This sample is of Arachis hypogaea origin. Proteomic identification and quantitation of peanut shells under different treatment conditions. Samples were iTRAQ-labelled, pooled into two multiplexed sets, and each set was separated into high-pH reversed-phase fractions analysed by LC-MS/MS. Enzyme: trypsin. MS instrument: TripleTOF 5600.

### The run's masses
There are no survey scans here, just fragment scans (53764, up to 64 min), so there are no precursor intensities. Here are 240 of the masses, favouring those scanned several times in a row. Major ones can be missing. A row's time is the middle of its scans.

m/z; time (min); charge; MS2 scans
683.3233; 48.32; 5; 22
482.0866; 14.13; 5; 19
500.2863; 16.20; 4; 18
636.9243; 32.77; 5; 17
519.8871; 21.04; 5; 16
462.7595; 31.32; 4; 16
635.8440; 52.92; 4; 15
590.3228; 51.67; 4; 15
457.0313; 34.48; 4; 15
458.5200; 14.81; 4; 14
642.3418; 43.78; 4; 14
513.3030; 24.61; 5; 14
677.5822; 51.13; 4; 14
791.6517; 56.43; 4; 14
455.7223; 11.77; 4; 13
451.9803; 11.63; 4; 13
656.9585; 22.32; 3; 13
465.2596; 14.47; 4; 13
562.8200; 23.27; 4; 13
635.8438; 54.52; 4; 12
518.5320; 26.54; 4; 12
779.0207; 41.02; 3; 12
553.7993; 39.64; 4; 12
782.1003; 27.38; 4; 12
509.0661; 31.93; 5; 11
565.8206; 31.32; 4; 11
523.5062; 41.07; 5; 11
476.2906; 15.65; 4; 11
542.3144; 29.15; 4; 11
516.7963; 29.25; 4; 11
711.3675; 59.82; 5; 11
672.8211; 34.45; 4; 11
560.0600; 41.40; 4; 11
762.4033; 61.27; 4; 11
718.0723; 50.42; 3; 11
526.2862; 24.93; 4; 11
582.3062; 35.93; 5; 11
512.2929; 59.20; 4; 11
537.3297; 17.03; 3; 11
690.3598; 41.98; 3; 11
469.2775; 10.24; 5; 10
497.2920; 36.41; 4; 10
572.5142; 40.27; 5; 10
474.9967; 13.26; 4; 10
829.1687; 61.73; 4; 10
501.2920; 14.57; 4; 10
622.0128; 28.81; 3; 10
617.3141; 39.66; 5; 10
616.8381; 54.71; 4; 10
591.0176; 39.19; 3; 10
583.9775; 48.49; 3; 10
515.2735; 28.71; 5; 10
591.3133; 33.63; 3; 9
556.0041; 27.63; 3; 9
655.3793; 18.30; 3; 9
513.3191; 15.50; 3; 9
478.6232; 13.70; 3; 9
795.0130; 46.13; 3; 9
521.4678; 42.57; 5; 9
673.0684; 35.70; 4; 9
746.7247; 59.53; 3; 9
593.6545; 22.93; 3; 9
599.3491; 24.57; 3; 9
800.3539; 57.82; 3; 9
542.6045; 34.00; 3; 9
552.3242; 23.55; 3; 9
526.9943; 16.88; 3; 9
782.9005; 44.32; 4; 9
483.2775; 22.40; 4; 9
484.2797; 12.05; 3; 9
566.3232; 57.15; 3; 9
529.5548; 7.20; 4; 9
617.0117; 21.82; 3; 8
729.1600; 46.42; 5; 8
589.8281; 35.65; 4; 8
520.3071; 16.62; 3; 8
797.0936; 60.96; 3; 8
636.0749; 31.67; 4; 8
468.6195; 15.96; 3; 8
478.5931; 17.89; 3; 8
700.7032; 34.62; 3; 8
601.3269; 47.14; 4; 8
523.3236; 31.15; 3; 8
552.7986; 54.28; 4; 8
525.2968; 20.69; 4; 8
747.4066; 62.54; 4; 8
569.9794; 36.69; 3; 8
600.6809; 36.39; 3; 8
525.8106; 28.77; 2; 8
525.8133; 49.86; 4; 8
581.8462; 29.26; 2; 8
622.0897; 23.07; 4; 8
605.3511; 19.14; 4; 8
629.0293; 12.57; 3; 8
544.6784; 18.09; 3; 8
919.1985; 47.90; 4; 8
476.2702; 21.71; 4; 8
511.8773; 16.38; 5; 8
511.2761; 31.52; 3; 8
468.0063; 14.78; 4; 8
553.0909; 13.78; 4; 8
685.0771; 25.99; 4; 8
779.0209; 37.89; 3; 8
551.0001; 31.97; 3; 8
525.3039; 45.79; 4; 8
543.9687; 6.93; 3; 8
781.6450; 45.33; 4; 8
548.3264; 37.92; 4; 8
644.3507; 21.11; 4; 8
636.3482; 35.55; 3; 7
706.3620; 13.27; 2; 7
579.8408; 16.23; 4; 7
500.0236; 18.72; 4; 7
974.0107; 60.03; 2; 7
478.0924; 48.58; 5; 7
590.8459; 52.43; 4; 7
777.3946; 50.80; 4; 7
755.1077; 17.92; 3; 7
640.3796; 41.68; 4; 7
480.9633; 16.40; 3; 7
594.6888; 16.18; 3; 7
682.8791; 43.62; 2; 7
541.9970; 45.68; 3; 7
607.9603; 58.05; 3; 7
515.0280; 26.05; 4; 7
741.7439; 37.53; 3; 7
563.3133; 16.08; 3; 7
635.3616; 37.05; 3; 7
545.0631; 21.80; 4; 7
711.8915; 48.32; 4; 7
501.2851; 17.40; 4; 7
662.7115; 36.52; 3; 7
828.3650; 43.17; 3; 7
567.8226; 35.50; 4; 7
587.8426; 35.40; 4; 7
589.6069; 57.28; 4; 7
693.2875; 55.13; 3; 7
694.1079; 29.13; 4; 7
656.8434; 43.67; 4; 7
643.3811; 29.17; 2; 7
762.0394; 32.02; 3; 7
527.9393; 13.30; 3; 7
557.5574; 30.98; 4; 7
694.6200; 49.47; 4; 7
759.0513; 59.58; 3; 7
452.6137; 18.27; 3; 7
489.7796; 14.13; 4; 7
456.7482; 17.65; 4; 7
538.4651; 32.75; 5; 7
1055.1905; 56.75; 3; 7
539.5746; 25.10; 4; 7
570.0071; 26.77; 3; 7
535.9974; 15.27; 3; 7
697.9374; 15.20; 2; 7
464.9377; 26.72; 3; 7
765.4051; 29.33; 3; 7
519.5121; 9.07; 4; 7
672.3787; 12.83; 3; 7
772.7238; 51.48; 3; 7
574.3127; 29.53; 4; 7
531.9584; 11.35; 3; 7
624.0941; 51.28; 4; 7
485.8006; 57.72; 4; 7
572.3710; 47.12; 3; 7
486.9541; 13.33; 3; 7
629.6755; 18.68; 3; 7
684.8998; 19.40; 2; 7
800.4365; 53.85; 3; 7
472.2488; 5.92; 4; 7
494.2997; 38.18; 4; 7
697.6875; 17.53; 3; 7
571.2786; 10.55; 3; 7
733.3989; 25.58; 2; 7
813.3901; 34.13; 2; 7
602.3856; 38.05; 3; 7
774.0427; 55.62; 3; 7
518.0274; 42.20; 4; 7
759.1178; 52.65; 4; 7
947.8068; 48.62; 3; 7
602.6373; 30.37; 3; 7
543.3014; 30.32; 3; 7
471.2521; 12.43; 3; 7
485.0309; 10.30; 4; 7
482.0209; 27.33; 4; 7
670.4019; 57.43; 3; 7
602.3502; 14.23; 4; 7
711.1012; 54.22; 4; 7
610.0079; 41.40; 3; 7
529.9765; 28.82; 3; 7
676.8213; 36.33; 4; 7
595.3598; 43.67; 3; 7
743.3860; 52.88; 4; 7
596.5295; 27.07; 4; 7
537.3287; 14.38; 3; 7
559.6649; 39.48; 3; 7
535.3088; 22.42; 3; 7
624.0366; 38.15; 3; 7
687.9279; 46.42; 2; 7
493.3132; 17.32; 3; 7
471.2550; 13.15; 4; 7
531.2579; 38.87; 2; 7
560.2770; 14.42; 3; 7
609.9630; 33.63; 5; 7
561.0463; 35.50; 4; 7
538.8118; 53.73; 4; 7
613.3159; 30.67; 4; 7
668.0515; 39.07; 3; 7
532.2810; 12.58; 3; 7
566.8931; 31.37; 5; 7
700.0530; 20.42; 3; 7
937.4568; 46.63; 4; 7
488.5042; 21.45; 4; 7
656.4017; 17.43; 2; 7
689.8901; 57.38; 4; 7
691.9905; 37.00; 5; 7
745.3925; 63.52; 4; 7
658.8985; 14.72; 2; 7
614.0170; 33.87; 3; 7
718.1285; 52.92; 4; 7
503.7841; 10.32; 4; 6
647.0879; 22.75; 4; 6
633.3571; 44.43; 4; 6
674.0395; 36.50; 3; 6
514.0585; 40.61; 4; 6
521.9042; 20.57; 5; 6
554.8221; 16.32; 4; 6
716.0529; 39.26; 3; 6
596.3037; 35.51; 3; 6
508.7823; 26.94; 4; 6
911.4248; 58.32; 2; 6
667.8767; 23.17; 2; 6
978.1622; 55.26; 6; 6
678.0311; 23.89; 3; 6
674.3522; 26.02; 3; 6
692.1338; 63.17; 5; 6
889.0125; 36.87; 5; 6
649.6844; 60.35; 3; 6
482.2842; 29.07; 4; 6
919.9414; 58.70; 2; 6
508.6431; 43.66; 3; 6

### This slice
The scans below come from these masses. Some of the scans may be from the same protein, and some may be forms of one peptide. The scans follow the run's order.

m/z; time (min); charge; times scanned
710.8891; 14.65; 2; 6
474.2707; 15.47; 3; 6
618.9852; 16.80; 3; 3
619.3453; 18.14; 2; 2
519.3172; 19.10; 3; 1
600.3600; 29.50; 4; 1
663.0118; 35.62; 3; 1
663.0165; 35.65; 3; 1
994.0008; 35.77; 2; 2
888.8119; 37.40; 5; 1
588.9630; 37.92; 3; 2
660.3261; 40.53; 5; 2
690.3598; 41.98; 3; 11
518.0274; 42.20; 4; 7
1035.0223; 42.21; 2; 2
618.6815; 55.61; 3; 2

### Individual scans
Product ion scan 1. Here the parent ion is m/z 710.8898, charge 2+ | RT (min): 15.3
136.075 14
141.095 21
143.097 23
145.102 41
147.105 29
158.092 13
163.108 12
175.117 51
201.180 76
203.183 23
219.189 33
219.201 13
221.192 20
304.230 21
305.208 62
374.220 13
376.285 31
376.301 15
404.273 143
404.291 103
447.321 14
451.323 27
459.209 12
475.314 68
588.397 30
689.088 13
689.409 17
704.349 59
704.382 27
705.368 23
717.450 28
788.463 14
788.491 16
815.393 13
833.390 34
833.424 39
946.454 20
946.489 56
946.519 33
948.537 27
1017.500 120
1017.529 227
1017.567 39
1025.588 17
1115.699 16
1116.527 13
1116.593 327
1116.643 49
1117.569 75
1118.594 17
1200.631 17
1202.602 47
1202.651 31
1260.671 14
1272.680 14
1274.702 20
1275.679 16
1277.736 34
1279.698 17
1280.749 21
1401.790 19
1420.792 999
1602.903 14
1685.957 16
Proposed sequence: [+304.2054]-VALEAC[+57.0215]VQAR
ID confidence: 99%
Source protein: Ribulose bisphosphate carboxylase large chain (Ahy_B02g059664, A0A445AH34)
Matched peaks:
mz,ion
175.117,y_1
374.220,y_3
704.349,y_6
833.390,y_7
946.489,y_8
1017.529,y_9
404.273,b_1
475.314,b_2
588.397,b_3
717.450,b_4
788.491,b_5
158.092,y_1-NH3
815.393,y_7-H2O
376.285,a_1
447.321,a_2
1420.792,precursor

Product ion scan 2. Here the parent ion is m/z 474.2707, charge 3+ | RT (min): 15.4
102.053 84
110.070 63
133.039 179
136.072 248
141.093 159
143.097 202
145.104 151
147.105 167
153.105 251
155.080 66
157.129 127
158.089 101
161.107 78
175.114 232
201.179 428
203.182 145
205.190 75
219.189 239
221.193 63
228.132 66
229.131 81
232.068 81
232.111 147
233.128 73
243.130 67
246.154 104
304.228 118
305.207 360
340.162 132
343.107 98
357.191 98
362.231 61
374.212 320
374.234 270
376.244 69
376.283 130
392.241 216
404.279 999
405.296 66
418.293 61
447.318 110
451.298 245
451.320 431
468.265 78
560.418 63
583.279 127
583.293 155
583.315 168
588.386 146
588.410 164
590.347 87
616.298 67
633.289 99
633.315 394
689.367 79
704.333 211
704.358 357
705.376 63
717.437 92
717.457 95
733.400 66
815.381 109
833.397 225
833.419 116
Same neutral mass as scan 1, in a different charge state and at about the same time. Shared peaks include that scan's b_1, b_3, b_4, y_3, y_6 and y_7.
Proposed sequence: [+304.2054]-VALEAC[+57.0215]VQAR
ID confidence: 99%
Source protein: Ribulose bisphosphate carboxylase large chain (Ahy_B02g059664, A0A445AH34)
Matched peaks:
mz,ion
246.154,y_2
374.212,y_3
633.315,y_5
704.358,y_6
833.397,y_7
404.279,b_1
588.410,b_3
717.437,b_4
158.089,y_1-NH3
229.131,y_2-NH3
357.191,y_3-NH3
616.298,y_5-NH3
815.381,y_7-H2O
376.283,a_1
447.318,a_2
560.418,a_3
468.265,precursor-H2O+++

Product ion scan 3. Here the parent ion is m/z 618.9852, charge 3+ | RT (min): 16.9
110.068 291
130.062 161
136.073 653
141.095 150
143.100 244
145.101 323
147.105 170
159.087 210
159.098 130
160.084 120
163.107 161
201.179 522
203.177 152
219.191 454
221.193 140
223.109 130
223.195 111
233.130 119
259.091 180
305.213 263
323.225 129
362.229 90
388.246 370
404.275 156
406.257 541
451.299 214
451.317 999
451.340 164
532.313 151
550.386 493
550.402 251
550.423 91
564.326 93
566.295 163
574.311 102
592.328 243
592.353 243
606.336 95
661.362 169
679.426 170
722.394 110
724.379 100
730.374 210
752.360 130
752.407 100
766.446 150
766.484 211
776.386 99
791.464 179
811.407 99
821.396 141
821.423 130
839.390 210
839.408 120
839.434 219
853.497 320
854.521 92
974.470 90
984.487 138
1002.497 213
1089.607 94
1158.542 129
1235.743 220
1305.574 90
Proposed sequence: [+304.2054]-TWC[+57.0215]SYSSEVK[+304.2054]
ID confidence: 99%
Source protein: Electron transporter/thiol-disulfide exchange intermediate protein (Ahy_B02g058964, B4UW61)
Matched peaks:
mz,ion
451.317,y_1
550.386,y_2
679.426,y_3
766.446,y_4
853.497,y_5
406.257,b_1
592.328,b_2
752.360,b_3
839.408,b_4
1305.574,b_8
821.396,b_4-H2O
1158.542,b_7-H2O
724.379,a_3
811.407,a_4
136.073,Y immonium
305.213,cleaved tag

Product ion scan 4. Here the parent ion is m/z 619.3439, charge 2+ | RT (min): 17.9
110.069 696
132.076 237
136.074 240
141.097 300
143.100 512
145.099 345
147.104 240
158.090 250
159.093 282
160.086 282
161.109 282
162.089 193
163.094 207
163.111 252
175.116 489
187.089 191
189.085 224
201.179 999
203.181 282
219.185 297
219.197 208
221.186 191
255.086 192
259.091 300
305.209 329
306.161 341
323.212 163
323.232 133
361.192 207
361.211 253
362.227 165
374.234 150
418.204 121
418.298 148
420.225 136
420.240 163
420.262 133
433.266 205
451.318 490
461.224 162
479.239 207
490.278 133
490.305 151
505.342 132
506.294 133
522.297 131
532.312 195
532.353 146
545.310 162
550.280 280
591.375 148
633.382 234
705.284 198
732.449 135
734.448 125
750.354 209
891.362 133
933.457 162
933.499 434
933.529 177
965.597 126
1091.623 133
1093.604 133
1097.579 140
Proposed sequence: [+304.2054]-GGSIIAEMR
ID confidence: 55%
Source protein: K Homology domain-containing protein (Ahy_B04g073237, A0A444ZQ39), if the peptide is right
Matched peaks:
mz,ion
175.116,y_1
306.161,y_2
362.227,b_1
506.294,b_3
732.449,b_5
158.090,y_1-NH3
305.209,cleaved tag

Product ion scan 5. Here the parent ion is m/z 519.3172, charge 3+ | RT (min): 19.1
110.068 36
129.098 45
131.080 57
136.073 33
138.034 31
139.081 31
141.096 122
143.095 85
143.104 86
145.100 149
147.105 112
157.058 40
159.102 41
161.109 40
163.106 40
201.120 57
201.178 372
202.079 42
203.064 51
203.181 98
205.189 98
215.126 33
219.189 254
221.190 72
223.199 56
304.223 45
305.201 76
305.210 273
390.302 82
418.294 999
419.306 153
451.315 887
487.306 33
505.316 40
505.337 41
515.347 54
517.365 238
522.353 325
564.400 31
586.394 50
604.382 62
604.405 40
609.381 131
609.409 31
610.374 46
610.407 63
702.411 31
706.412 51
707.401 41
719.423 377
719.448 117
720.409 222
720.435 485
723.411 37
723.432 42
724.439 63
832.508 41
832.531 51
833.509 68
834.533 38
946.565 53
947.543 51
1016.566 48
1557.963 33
Proposed sequence: [+304.2054]-LVSDLNSAK[+304.2054] at M+1
ID confidence: 90%
Source protein: a variant or close relative of Triosephosphate isomerase (Ahy_B06g082725, A0A444YP41)
Matched peaks:
mz,ion
451.315,y_1
522.353,y_2
609.381,y_3
305.201,y_3++
723.432,y_4
418.294,b_1
517.365,b_2
604.405,b_3
719.423,b_4
832.508,b_5
946.565,b_6
505.337,y_2-NH3
706.412,y_4-NH3
586.394,b_3-H2O
1016.566,b_7-NH3
390.302,a_1
203.064,SD internal
724.439,y_4 13C
833.509,b_5 13C

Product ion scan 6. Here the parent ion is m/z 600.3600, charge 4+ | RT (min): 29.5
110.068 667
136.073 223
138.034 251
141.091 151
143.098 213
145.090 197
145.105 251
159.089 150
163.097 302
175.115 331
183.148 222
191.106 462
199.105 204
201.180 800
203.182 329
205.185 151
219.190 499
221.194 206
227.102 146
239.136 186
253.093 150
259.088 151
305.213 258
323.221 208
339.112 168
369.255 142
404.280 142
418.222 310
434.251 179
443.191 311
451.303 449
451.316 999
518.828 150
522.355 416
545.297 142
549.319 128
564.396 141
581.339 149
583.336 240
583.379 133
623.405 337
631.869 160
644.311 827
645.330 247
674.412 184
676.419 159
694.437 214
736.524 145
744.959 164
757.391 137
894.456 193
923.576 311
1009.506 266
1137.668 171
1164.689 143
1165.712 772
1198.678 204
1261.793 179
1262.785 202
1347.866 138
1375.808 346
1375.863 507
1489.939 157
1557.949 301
Proposed sequence: [+304.2054]-K[+304.2054]GELEPLLSEATAK[+304.2054]
ID confidence: 99%
Source protein: Electron transporter/thiol-disulfide exchange intermediate protein (Ahy_B02g058964, B4UW61)
Matched peaks:
mz,ion
451.316,y_1
522.355,y_2
623.405,y_3
694.437,y_4
369.255,b_1++
923.576,b_3
518.828,b_4++
1165.712,b_5
1375.863,b_7
744.959,b_8++
676.419,y_4-H2O
1557.949,b_9-H2O
305.213,cleaved tag

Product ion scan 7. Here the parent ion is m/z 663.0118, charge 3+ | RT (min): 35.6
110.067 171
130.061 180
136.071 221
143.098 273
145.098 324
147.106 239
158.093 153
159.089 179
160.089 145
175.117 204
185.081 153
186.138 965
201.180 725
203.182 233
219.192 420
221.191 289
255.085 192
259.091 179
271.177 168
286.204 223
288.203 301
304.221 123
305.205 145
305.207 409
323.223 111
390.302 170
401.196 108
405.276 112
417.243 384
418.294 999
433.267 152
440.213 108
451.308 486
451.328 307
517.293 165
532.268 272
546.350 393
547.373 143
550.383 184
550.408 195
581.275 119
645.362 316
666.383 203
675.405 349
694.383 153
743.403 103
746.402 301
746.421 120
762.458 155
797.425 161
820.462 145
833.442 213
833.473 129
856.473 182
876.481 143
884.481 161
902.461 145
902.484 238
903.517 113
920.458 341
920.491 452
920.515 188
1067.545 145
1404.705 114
Proposed sequence: [+304.2054]-LQESGTFSSTLDELR
ID confidence: 99%
Source protein: 1,3-beta-glucan synthase (Ahy_A03g014009, A0A445DWY8)
Matched peaks:
mz,ion
175.117,y_1
288.203,y_2
417.243,y_3
532.268,y_4
645.362,y_5
746.402,y_6
833.442,y_7
920.458,y_8
1067.545,y_9
418.294,b_1
546.350,b_2
675.405,b_3
920.491,b_6
158.093,y_1-NH3
271.177,y_2-NH3
902.461,y_8-H2O
902.484,b_6-H2O
390.302,a_1

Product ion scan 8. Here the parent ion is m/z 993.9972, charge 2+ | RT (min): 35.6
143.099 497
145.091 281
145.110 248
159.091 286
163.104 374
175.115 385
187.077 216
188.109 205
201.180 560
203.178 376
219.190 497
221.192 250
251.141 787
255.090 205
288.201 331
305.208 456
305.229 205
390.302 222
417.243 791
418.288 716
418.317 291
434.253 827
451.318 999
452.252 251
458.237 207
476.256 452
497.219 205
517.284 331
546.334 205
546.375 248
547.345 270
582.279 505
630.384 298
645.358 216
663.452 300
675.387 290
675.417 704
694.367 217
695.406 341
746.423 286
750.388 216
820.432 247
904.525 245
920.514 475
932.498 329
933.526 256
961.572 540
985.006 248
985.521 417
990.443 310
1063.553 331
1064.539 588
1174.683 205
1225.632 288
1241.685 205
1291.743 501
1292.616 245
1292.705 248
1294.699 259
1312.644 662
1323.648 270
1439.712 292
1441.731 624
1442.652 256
The same neutral mass as scan 7, in a different charge state and at about the same time. Recurring here: scan 7's y_2, y_3 and y_5.
Proposed sequence: [+304.2054]-LQESGTFSSTLDELR
ID confidence: 90%
Source protein: 1,3-beta-glucan synthase (Ahy_A03g014009, A0A445DWY8)
Matched peaks:
mz,ion
288.201,y_2
417.243,y_3
645.358,y_5
1312.644,y_12
675.387,b_3
920.514,b_6
390.302,a_1
985.006,precursor-H2O++
985.521,precursor-NH3++

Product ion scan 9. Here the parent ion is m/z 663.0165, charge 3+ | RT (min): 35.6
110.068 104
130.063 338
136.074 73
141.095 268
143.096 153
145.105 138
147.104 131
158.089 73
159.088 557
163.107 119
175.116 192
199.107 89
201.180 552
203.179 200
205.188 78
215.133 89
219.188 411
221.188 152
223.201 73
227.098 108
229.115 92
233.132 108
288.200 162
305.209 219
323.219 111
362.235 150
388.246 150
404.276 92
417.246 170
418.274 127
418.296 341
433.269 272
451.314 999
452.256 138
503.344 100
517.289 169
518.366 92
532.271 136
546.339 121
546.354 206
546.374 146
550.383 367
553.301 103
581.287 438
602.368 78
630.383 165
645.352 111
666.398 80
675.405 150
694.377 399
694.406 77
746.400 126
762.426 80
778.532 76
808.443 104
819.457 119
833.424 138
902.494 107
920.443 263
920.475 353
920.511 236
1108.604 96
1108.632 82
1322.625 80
Same precursor as scan 7 and at about the same time. Shared peaks include scan 7's y_1, y_2, y_3, y_4, y_5, y_6, y_7 and y_8.
Proposed sequence: [+304.2054]-LQESGTFSSTLDELR
ID confidence: 99%
Source protein: 1,3-beta-glucan synthase (Ahy_A03g014009, A0A445DWY8)
Matched peaks:
mz,ion
175.116,y_1
288.200,y_2
417.246,y_3
532.271,y_4
645.352,y_5
746.400,y_6
833.424,y_7
920.475,y_8
418.296,b_1
546.354,b_2
675.405,b_3
762.426,b_4
819.457,b_5
920.511,b_6
158.089,y_1-NH3
902.494,b_6-H2O
518.366,a_2
305.209,cleaved tag

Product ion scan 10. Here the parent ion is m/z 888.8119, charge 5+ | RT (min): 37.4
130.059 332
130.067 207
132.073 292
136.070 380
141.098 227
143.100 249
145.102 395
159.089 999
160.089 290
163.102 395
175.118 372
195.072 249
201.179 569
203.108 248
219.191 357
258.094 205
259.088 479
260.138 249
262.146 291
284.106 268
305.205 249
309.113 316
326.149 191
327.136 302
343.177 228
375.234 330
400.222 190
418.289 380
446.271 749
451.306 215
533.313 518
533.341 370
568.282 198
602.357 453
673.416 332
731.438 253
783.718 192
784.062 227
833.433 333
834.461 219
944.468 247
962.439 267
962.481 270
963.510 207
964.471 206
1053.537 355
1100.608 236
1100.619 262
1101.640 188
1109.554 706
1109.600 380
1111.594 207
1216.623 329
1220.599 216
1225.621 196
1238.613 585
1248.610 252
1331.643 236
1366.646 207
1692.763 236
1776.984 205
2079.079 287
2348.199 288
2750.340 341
Proposed sequence: none found

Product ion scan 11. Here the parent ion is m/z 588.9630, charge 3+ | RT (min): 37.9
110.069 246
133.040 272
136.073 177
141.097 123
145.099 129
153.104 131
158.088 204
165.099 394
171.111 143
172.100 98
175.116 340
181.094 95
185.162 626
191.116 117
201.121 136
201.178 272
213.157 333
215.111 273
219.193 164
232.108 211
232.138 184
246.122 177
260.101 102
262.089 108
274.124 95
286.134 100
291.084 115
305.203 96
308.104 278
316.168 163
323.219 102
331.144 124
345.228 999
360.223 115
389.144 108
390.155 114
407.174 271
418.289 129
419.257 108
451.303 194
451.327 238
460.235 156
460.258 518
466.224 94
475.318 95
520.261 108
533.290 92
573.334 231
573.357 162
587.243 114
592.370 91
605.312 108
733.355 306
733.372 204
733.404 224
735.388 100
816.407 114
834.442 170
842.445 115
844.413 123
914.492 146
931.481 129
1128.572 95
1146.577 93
Proposed sequence: LVFC[+57.0215]VAGSPTC[+57.0215]LDIGR
ID confidence: 99%
Source protein: Uncharacterized protein (Ahy_B05g074262, A0A444YYD4)
Matched peaks:
mz,ion
175.116,y_1
232.138,y_2
345.228,y_3
460.258,y_4
573.334,y_5
733.372,y_6
1146.577,y_11
213.157,b_2
360.223,b_3
520.261,b_4
931.481,b_9
215.111,y_2-NH3
816.407,b_8-H2O
185.162,a_2
331.144,C[+57.0215]VA internal
407.174,VFC[+57.0215] internal

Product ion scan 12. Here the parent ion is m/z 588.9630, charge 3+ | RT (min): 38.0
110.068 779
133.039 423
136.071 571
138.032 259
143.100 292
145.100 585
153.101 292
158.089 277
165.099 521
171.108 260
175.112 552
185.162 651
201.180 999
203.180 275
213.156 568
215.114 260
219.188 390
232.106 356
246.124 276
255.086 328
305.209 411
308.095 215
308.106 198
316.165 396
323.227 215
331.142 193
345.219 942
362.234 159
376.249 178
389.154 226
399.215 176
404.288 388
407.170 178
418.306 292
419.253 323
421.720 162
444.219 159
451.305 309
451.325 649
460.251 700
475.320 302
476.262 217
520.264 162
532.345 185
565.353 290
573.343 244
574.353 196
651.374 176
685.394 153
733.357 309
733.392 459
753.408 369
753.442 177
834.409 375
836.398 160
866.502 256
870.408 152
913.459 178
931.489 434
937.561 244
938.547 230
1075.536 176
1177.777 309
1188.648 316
Same precursor as scan 11 and at about the same time. The peaks in common include scan 11's b_2, b_4, b_9, y_3, y_4, y_5 and y_6.
Proposed sequence: LVFC[+57.0215]VAGSPTC[+57.0215]LDIGR
ID confidence: 99%
Source protein: Uncharacterized protein (Ahy_B05g074262, A0A444YYD4)
Matched peaks:
mz,ion
345.219,y_3
460.251,y_4
573.343,y_5
733.357,y_6
1075.536,y_10
213.156,b_2
520.264,b_4
834.409,b_8
931.489,b_9
215.114,y_2-NH3
913.459,b_9-H2O
185.162,a_2
331.142,C[+57.0215]VA internal

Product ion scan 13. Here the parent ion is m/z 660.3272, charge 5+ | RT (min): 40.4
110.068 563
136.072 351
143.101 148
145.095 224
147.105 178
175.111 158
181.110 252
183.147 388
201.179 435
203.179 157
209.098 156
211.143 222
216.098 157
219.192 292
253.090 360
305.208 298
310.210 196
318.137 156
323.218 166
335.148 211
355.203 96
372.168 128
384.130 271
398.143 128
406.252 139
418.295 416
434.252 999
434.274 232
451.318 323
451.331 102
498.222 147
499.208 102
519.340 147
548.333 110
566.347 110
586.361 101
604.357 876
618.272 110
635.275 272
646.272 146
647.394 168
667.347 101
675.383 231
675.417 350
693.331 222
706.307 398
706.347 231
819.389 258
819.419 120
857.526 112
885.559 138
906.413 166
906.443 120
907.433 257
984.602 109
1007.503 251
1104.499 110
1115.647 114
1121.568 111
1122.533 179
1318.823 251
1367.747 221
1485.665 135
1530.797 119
Proposed sequence: [+304.2054]-ELGAPIVMHNYLTGGFTANTSLAHYC[+57.0215]R
ID confidence: 90%
Source protein: Ribulose bisphosphate carboxylase large chain (Ahy_B02g059664, A0A445AH34)
Matched peaks:
mz,ion
335.148,y_2
498.222,y_3
635.275,y_4
318.137,y_4++
706.307,y_5
819.389,y_6
906.413,y_7
434.252,b_1
604.357,b_3
984.602,b_7
1115.647,b_8
1104.499,y_9-NH3
586.361,b_3-H2O
519.340,a_2
216.098,TGG internal
310.210,PIV internal
372.168,AHY internal

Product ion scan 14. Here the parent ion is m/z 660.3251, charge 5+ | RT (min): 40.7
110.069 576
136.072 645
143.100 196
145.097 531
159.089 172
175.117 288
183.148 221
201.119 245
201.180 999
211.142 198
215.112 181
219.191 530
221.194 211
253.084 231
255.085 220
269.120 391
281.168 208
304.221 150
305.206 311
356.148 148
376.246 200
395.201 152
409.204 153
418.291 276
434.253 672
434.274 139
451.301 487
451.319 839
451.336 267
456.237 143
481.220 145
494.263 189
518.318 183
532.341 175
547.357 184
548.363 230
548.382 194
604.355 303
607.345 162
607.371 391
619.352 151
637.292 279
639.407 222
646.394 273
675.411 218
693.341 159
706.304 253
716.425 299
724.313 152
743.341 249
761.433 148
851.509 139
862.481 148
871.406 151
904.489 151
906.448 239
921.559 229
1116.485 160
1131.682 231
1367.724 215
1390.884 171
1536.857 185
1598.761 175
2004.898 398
Same precursor as scan 13 and at about the same time. The peaks in common include that scan's b_1, b_3 and y_5.
Proposed sequence: [+304.2054]-ELGAPIVMHNYLTGGFTANTSLAHYC[+57.0215]R
ID confidence: 60%
Source protein: Ribulose bisphosphate carboxylase large chain (Ahy_B02g059664, A0A445AH34), if the peptide is right
Matched peaks:
mz,ion
175.117,y_1
706.304,y_5
434.253,b_1
604.355,b_3
110.069,H immonium
136.072,Y immonium

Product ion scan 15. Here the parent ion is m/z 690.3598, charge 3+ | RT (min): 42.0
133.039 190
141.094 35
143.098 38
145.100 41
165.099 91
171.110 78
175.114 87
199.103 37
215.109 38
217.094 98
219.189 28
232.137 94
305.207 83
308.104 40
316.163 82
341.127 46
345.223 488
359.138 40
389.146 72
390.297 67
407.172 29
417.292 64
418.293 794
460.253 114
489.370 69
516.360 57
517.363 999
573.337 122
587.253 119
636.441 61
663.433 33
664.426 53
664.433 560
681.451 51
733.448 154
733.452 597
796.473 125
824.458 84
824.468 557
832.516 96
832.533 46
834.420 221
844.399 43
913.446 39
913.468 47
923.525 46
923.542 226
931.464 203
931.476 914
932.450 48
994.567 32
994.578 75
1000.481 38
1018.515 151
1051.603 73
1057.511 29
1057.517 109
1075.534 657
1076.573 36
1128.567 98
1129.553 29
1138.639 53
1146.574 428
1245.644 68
Against scan 11, this peptide measures about 304.19 Da heavier. Recurring here: that scan's y_2, y_3, y_4, y_5 and y_11. Moved by the same mass: scan 11's b_4 to 824.468.
Proposed sequence: [+304.2054]-LVFC[+57.0215]VAGSPTC[+57.0215]LDIGR
ID confidence: 99%
Source protein: Uncharacterized protein (Ahy_B05g074262, A0A444YYD4)
Matched peaks:
mz,ion
232.137,y_2
345.223,y_3
460.253,y_4
573.337,y_5
834.420,y_7
931.464,y_8
1018.515,y_9
1075.534,y_10
1146.574,y_11
1245.644,y_12
418.293,b_1
517.363,b_2
664.433,b_3
824.468,b_4
923.525,b_5
994.567,b_6
1051.603,b_7
1138.639,b_8
913.446,y_8-H2O
1000.481,y_9-H2O
1057.511,y_10-H2O
1128.567,y_11-H2O
1129.553,y_11-NH3
390.297,a_1
489.370,a_2
636.441,a_3
796.473,a_4
341.127,PTC[+57.0215]-H2O internal
359.138,PTC[+57.0215] internal
587.253,PTC[+57.0215]LD internal

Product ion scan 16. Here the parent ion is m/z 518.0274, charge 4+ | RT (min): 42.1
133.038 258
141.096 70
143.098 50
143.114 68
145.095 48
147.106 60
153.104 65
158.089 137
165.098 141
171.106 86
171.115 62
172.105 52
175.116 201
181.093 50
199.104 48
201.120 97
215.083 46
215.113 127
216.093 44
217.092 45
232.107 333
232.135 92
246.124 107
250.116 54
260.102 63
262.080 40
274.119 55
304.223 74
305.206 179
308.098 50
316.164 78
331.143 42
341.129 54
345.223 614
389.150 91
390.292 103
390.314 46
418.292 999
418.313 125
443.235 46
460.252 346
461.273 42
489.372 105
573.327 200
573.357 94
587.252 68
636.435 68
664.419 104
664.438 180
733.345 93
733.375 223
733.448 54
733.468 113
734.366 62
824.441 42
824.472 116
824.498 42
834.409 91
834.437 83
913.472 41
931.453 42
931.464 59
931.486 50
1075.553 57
Same neutral mass as scan 15, in a different charge state and at about the same time. The peaks in common include scan 15's b_1, b_3, b_4, y_3, y_4, y_5, y_7 and y_8.
Proposed sequence: [+304.2054]-LVFC[+57.0215]VAGSPTC[+57.0215]LDIGR
ID confidence: 99%
Source protein: Uncharacterized protein (Ahy_B05g074262, A0A444YYD4)
Matched peaks:
mz,ion
175.116,y_1
345.223,y_3
460.252,y_4
573.327,y_5
733.375,y_6
834.409,y_7
931.464,y_8
418.292,b_1
664.438,b_3
824.472,b_4
158.089,y_1-NH3
215.113,y_2-NH3
913.472,y_8-H2O
489.372,a_2
636.435,a_3
274.119,C[+57.0215]L internal
331.143,C[+57.0215]VA internal
389.150,C[+57.0215]LD internal

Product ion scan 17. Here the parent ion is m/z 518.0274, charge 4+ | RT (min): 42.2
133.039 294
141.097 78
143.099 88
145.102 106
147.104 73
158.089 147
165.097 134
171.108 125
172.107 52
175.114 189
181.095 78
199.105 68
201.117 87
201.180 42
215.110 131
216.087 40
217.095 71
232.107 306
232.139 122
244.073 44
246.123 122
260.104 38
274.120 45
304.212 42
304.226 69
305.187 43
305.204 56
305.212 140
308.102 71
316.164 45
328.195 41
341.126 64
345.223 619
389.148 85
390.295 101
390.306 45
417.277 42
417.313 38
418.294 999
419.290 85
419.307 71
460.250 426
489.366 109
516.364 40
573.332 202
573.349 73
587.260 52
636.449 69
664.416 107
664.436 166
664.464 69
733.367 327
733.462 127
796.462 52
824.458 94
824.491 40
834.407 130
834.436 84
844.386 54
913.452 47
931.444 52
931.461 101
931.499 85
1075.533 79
The same precursor as scan 16 and at about the same time. The peaks in common include scan 16's b_3, b_4, y_3, y_4, y_5, y_6, y_7 and y_8.
Proposed sequence: [+304.2054]-LVFC[+57.0215]VAGSPTC[+57.0215]LDIGR
ID confidence: 99%
Source protein: Uncharacterized protein (Ahy_B05g074262, A0A444YYD4)
Matched peaks:
mz,ion
232.139,y_2
345.223,y_3
460.250,y_4
573.332,y_5
733.367,y_6
834.407,y_7
931.461,y_8
418.294,b_1
664.436,b_3
824.458,b_4
158.089,y_1-NH3
215.110,y_2-NH3
328.195,y_3-NH3
913.452,y_8-H2O
390.295,a_1
489.366,a_2
796.462,a_4
181.095,PT-H2O internal
199.105,PT internal
246.123,C[+57.0215]L-CO internal
260.104,C[+57.0215]V internal
274.120,C[+57.0215]L internal
308.102,FC[+57.0215] internal
389.148,C[+57.0215]LD internal
305.212,cleaved tag

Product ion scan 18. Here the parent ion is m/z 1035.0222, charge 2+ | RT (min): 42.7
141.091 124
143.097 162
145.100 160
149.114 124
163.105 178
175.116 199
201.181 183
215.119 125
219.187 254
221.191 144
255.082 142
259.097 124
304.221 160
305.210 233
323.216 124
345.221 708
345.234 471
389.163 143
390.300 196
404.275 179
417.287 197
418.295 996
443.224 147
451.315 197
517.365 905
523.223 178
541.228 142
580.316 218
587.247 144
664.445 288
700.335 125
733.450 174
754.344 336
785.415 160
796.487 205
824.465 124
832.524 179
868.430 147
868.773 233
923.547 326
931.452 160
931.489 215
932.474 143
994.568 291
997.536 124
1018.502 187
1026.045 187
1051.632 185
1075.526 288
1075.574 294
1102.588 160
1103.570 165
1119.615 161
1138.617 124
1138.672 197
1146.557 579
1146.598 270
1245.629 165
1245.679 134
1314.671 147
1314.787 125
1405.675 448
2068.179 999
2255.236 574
The same neutral mass as scan 15, at another charge. Recurring here: scan 15's b_6, b_8, y_3, y_8, y_9, y_10, y_11 and y_12.
Proposed sequence: [+304.2054]-LVFC[+57.0215]VAGSPTC[+57.0215]LDIGR
ID confidence: 99%
Source protein: Uncharacterized protein (Ahy_B05g074262, A0A444YYD4)
Matched peaks:
mz,ion
175.116,y_1
345.221,y_3
931.452,y_8
1018.502,y_9
1075.526,y_10
1146.557,y_11
1245.629,y_12
1405.675,y_13
418.295,b_1
517.365,b_2
664.445,b_3
824.465,b_4
923.547,b_5
994.568,b_6
1138.617,b_8
443.224,y_4-NH3
390.300,a_1
1026.045,precursor-H2O++
587.247,PTC[+57.0215]LD internal
700.335,PTC[+57.0215]LDI internal
305.210,cleaved tag

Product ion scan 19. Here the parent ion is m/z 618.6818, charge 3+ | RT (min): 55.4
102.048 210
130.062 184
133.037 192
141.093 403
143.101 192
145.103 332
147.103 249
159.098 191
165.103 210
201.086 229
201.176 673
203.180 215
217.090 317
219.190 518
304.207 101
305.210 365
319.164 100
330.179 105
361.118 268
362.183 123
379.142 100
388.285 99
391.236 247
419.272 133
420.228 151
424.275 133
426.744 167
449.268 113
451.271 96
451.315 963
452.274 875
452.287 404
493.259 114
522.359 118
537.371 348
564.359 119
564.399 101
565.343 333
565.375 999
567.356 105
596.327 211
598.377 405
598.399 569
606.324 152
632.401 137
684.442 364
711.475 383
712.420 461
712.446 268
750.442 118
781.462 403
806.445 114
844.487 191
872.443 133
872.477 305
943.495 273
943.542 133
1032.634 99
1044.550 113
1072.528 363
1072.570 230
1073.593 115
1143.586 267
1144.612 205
Proposed sequence: [+304.2054]-FLFC[+57.0215]AEAIFK[+304.2054]
ID confidence: 99%
Source protein: Ribulose bisphosphate carboxylase large chain (Ahy_B02g059664, A0A445AH34)
Matched peaks:
mz,ion
451.315,y_1
598.377,y_2
711.475,y_3
452.287,b_1
565.375,b_2
712.446,b_3
872.477,b_4
943.495,b_5
1072.528,b_6
1143.586,b_7
537.371,a_2
684.442,a_3
1044.550,a_6
361.118,C[+57.0215]AE internal
379.142,FC[+57.0215]A internal

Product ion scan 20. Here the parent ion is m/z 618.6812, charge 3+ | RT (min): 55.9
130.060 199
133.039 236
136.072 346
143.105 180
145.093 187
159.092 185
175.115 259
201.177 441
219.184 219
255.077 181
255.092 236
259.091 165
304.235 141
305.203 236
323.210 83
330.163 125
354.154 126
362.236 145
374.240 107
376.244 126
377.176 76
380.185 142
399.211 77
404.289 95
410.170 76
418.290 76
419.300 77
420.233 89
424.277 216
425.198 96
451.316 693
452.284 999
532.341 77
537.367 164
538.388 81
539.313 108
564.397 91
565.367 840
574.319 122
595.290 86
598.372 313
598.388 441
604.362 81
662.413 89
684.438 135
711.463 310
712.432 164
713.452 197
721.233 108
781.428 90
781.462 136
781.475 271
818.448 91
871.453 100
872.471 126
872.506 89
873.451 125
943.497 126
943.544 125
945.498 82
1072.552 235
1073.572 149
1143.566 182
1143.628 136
Same precursor as scan 19 and at about the same time. The peaks in common include that scan's b_3, b_4, b_5, b_6, b_7, y_1, y_2 and y_3.
Proposed sequence: [+304.2054]-FLFC[+57.0215]AEAIFK[+304.2054]
ID confidence: 99%
Source protein: Ribulose bisphosphate carboxylase large chain (Ahy_B02g059664, A0A445AH34)
Matched peaks:
mz,ion
451.316,y_1
598.388,y_2
711.463,y_3
452.284,b_1
565.367,b_2
712.432,b_3
872.471,b_4
943.497,b_5
1072.552,b_6
1143.566,b_7
537.367,a_2
684.438,a_3

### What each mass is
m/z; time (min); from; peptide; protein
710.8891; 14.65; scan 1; [+304.2054]-VALEAC[+57.0215]VQAR; Ribulose bisphosphate carboxylase large chain (A0A445AH34)
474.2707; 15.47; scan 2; [+304.2054]-VALEAC[+57.0215]VQAR; Ribulose bisphosphate carboxylase large chain (A0A445AH34)
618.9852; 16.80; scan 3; [+304.2054]-TWC[+57.0215]SYSSEVK[+304.2054]; Electron transporter/thiol-disulfide exchange intermediate protein (B4UW61)
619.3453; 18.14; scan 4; [+304.2054]-GGSIIAEMR (uncertain); K Homology domain-containing protein (A0A444ZQ39), if the peptide is right
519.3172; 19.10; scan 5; [+304.2054]-LVSDLNSAK[+304.2054] at M+1; a variant or close relative of Triosephosphate isomerase (A0A444YP41)
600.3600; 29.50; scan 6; [+304.2054]-K[+304.2054]GELEPLLSEATAK[+304.2054]; Electron transporter/thiol-disulfide exchange intermediate protein (B4UW61)
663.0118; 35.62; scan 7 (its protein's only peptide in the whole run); [+304.2054]-LQESGTFSSTLDELR; 1,3-beta-glucan synthase (A0A445DWY8) (rests on one peptide)
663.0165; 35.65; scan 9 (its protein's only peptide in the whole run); [+304.2054]-LQESGTFSSTLDELR; 1,3-beta-glucan synthase (A0A445DWY8) (rests on one peptide)
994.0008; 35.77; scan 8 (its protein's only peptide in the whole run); [+304.2054]-LQESGTFSSTLDELR; 1,3-beta-glucan synthase (A0A445DWY8) (rests on one peptide)
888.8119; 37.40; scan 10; unlabelled; -
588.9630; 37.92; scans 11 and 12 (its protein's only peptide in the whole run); LVFC[+57.0215]VAGSPTC[+57.0215]LDIGR; Uncharacterized protein (A0A444YYD4) (rests on one peptide)
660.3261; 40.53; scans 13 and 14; [+304.2054]-ELGAPIVMHNYLTGGFTANTSLAHYC[+57.0215]R; Ribulose bisphosphate carboxylase large chain (A0A445AH34)
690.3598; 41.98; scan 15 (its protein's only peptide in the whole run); [+304.2054]-LVFC[+57.0215]VAGSPTC[+57.0215]LDIGR; Uncharacterized protein (A0A444YYD4) (rests on one peptide)
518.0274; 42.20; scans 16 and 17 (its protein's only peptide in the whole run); [+304.2054]-LVFC[+57.0215]VAGSPTC[+57.0215]LDIGR; Uncharacterized protein (A0A444YYD4) (rests on one peptide)
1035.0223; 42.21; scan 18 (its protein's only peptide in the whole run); [+304.2054]-LVFC[+57.0215]VAGSPTC[+57.0215]LDIGR; Uncharacterized protein (A0A444YYD4) (rests on one peptide)
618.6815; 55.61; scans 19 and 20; [+304.2054]-FLFC[+57.0215]AEAIFK[+304.2054]; Ribulose bisphosphate carboxylase large chain (A0A445AH34)

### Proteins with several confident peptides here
- Scans 1, 2, 13, 19 and 20: 3 peptides of Ribulose bisphosphate carboxylase large chain (Ahy_B02g059664, A0A445AH34). These scans cover residues 225-234, 266-292 and 429-438 of its 482 residues. Scan 14 may belong here too.
- Scans 3 and 6: 2 peptides of Electron transporter/thiol-disulfide exchange intermediate protein (Ahy_B02g058964, B4UW61). These scans cover residues 102-111 and 171-184 of its 187 residues.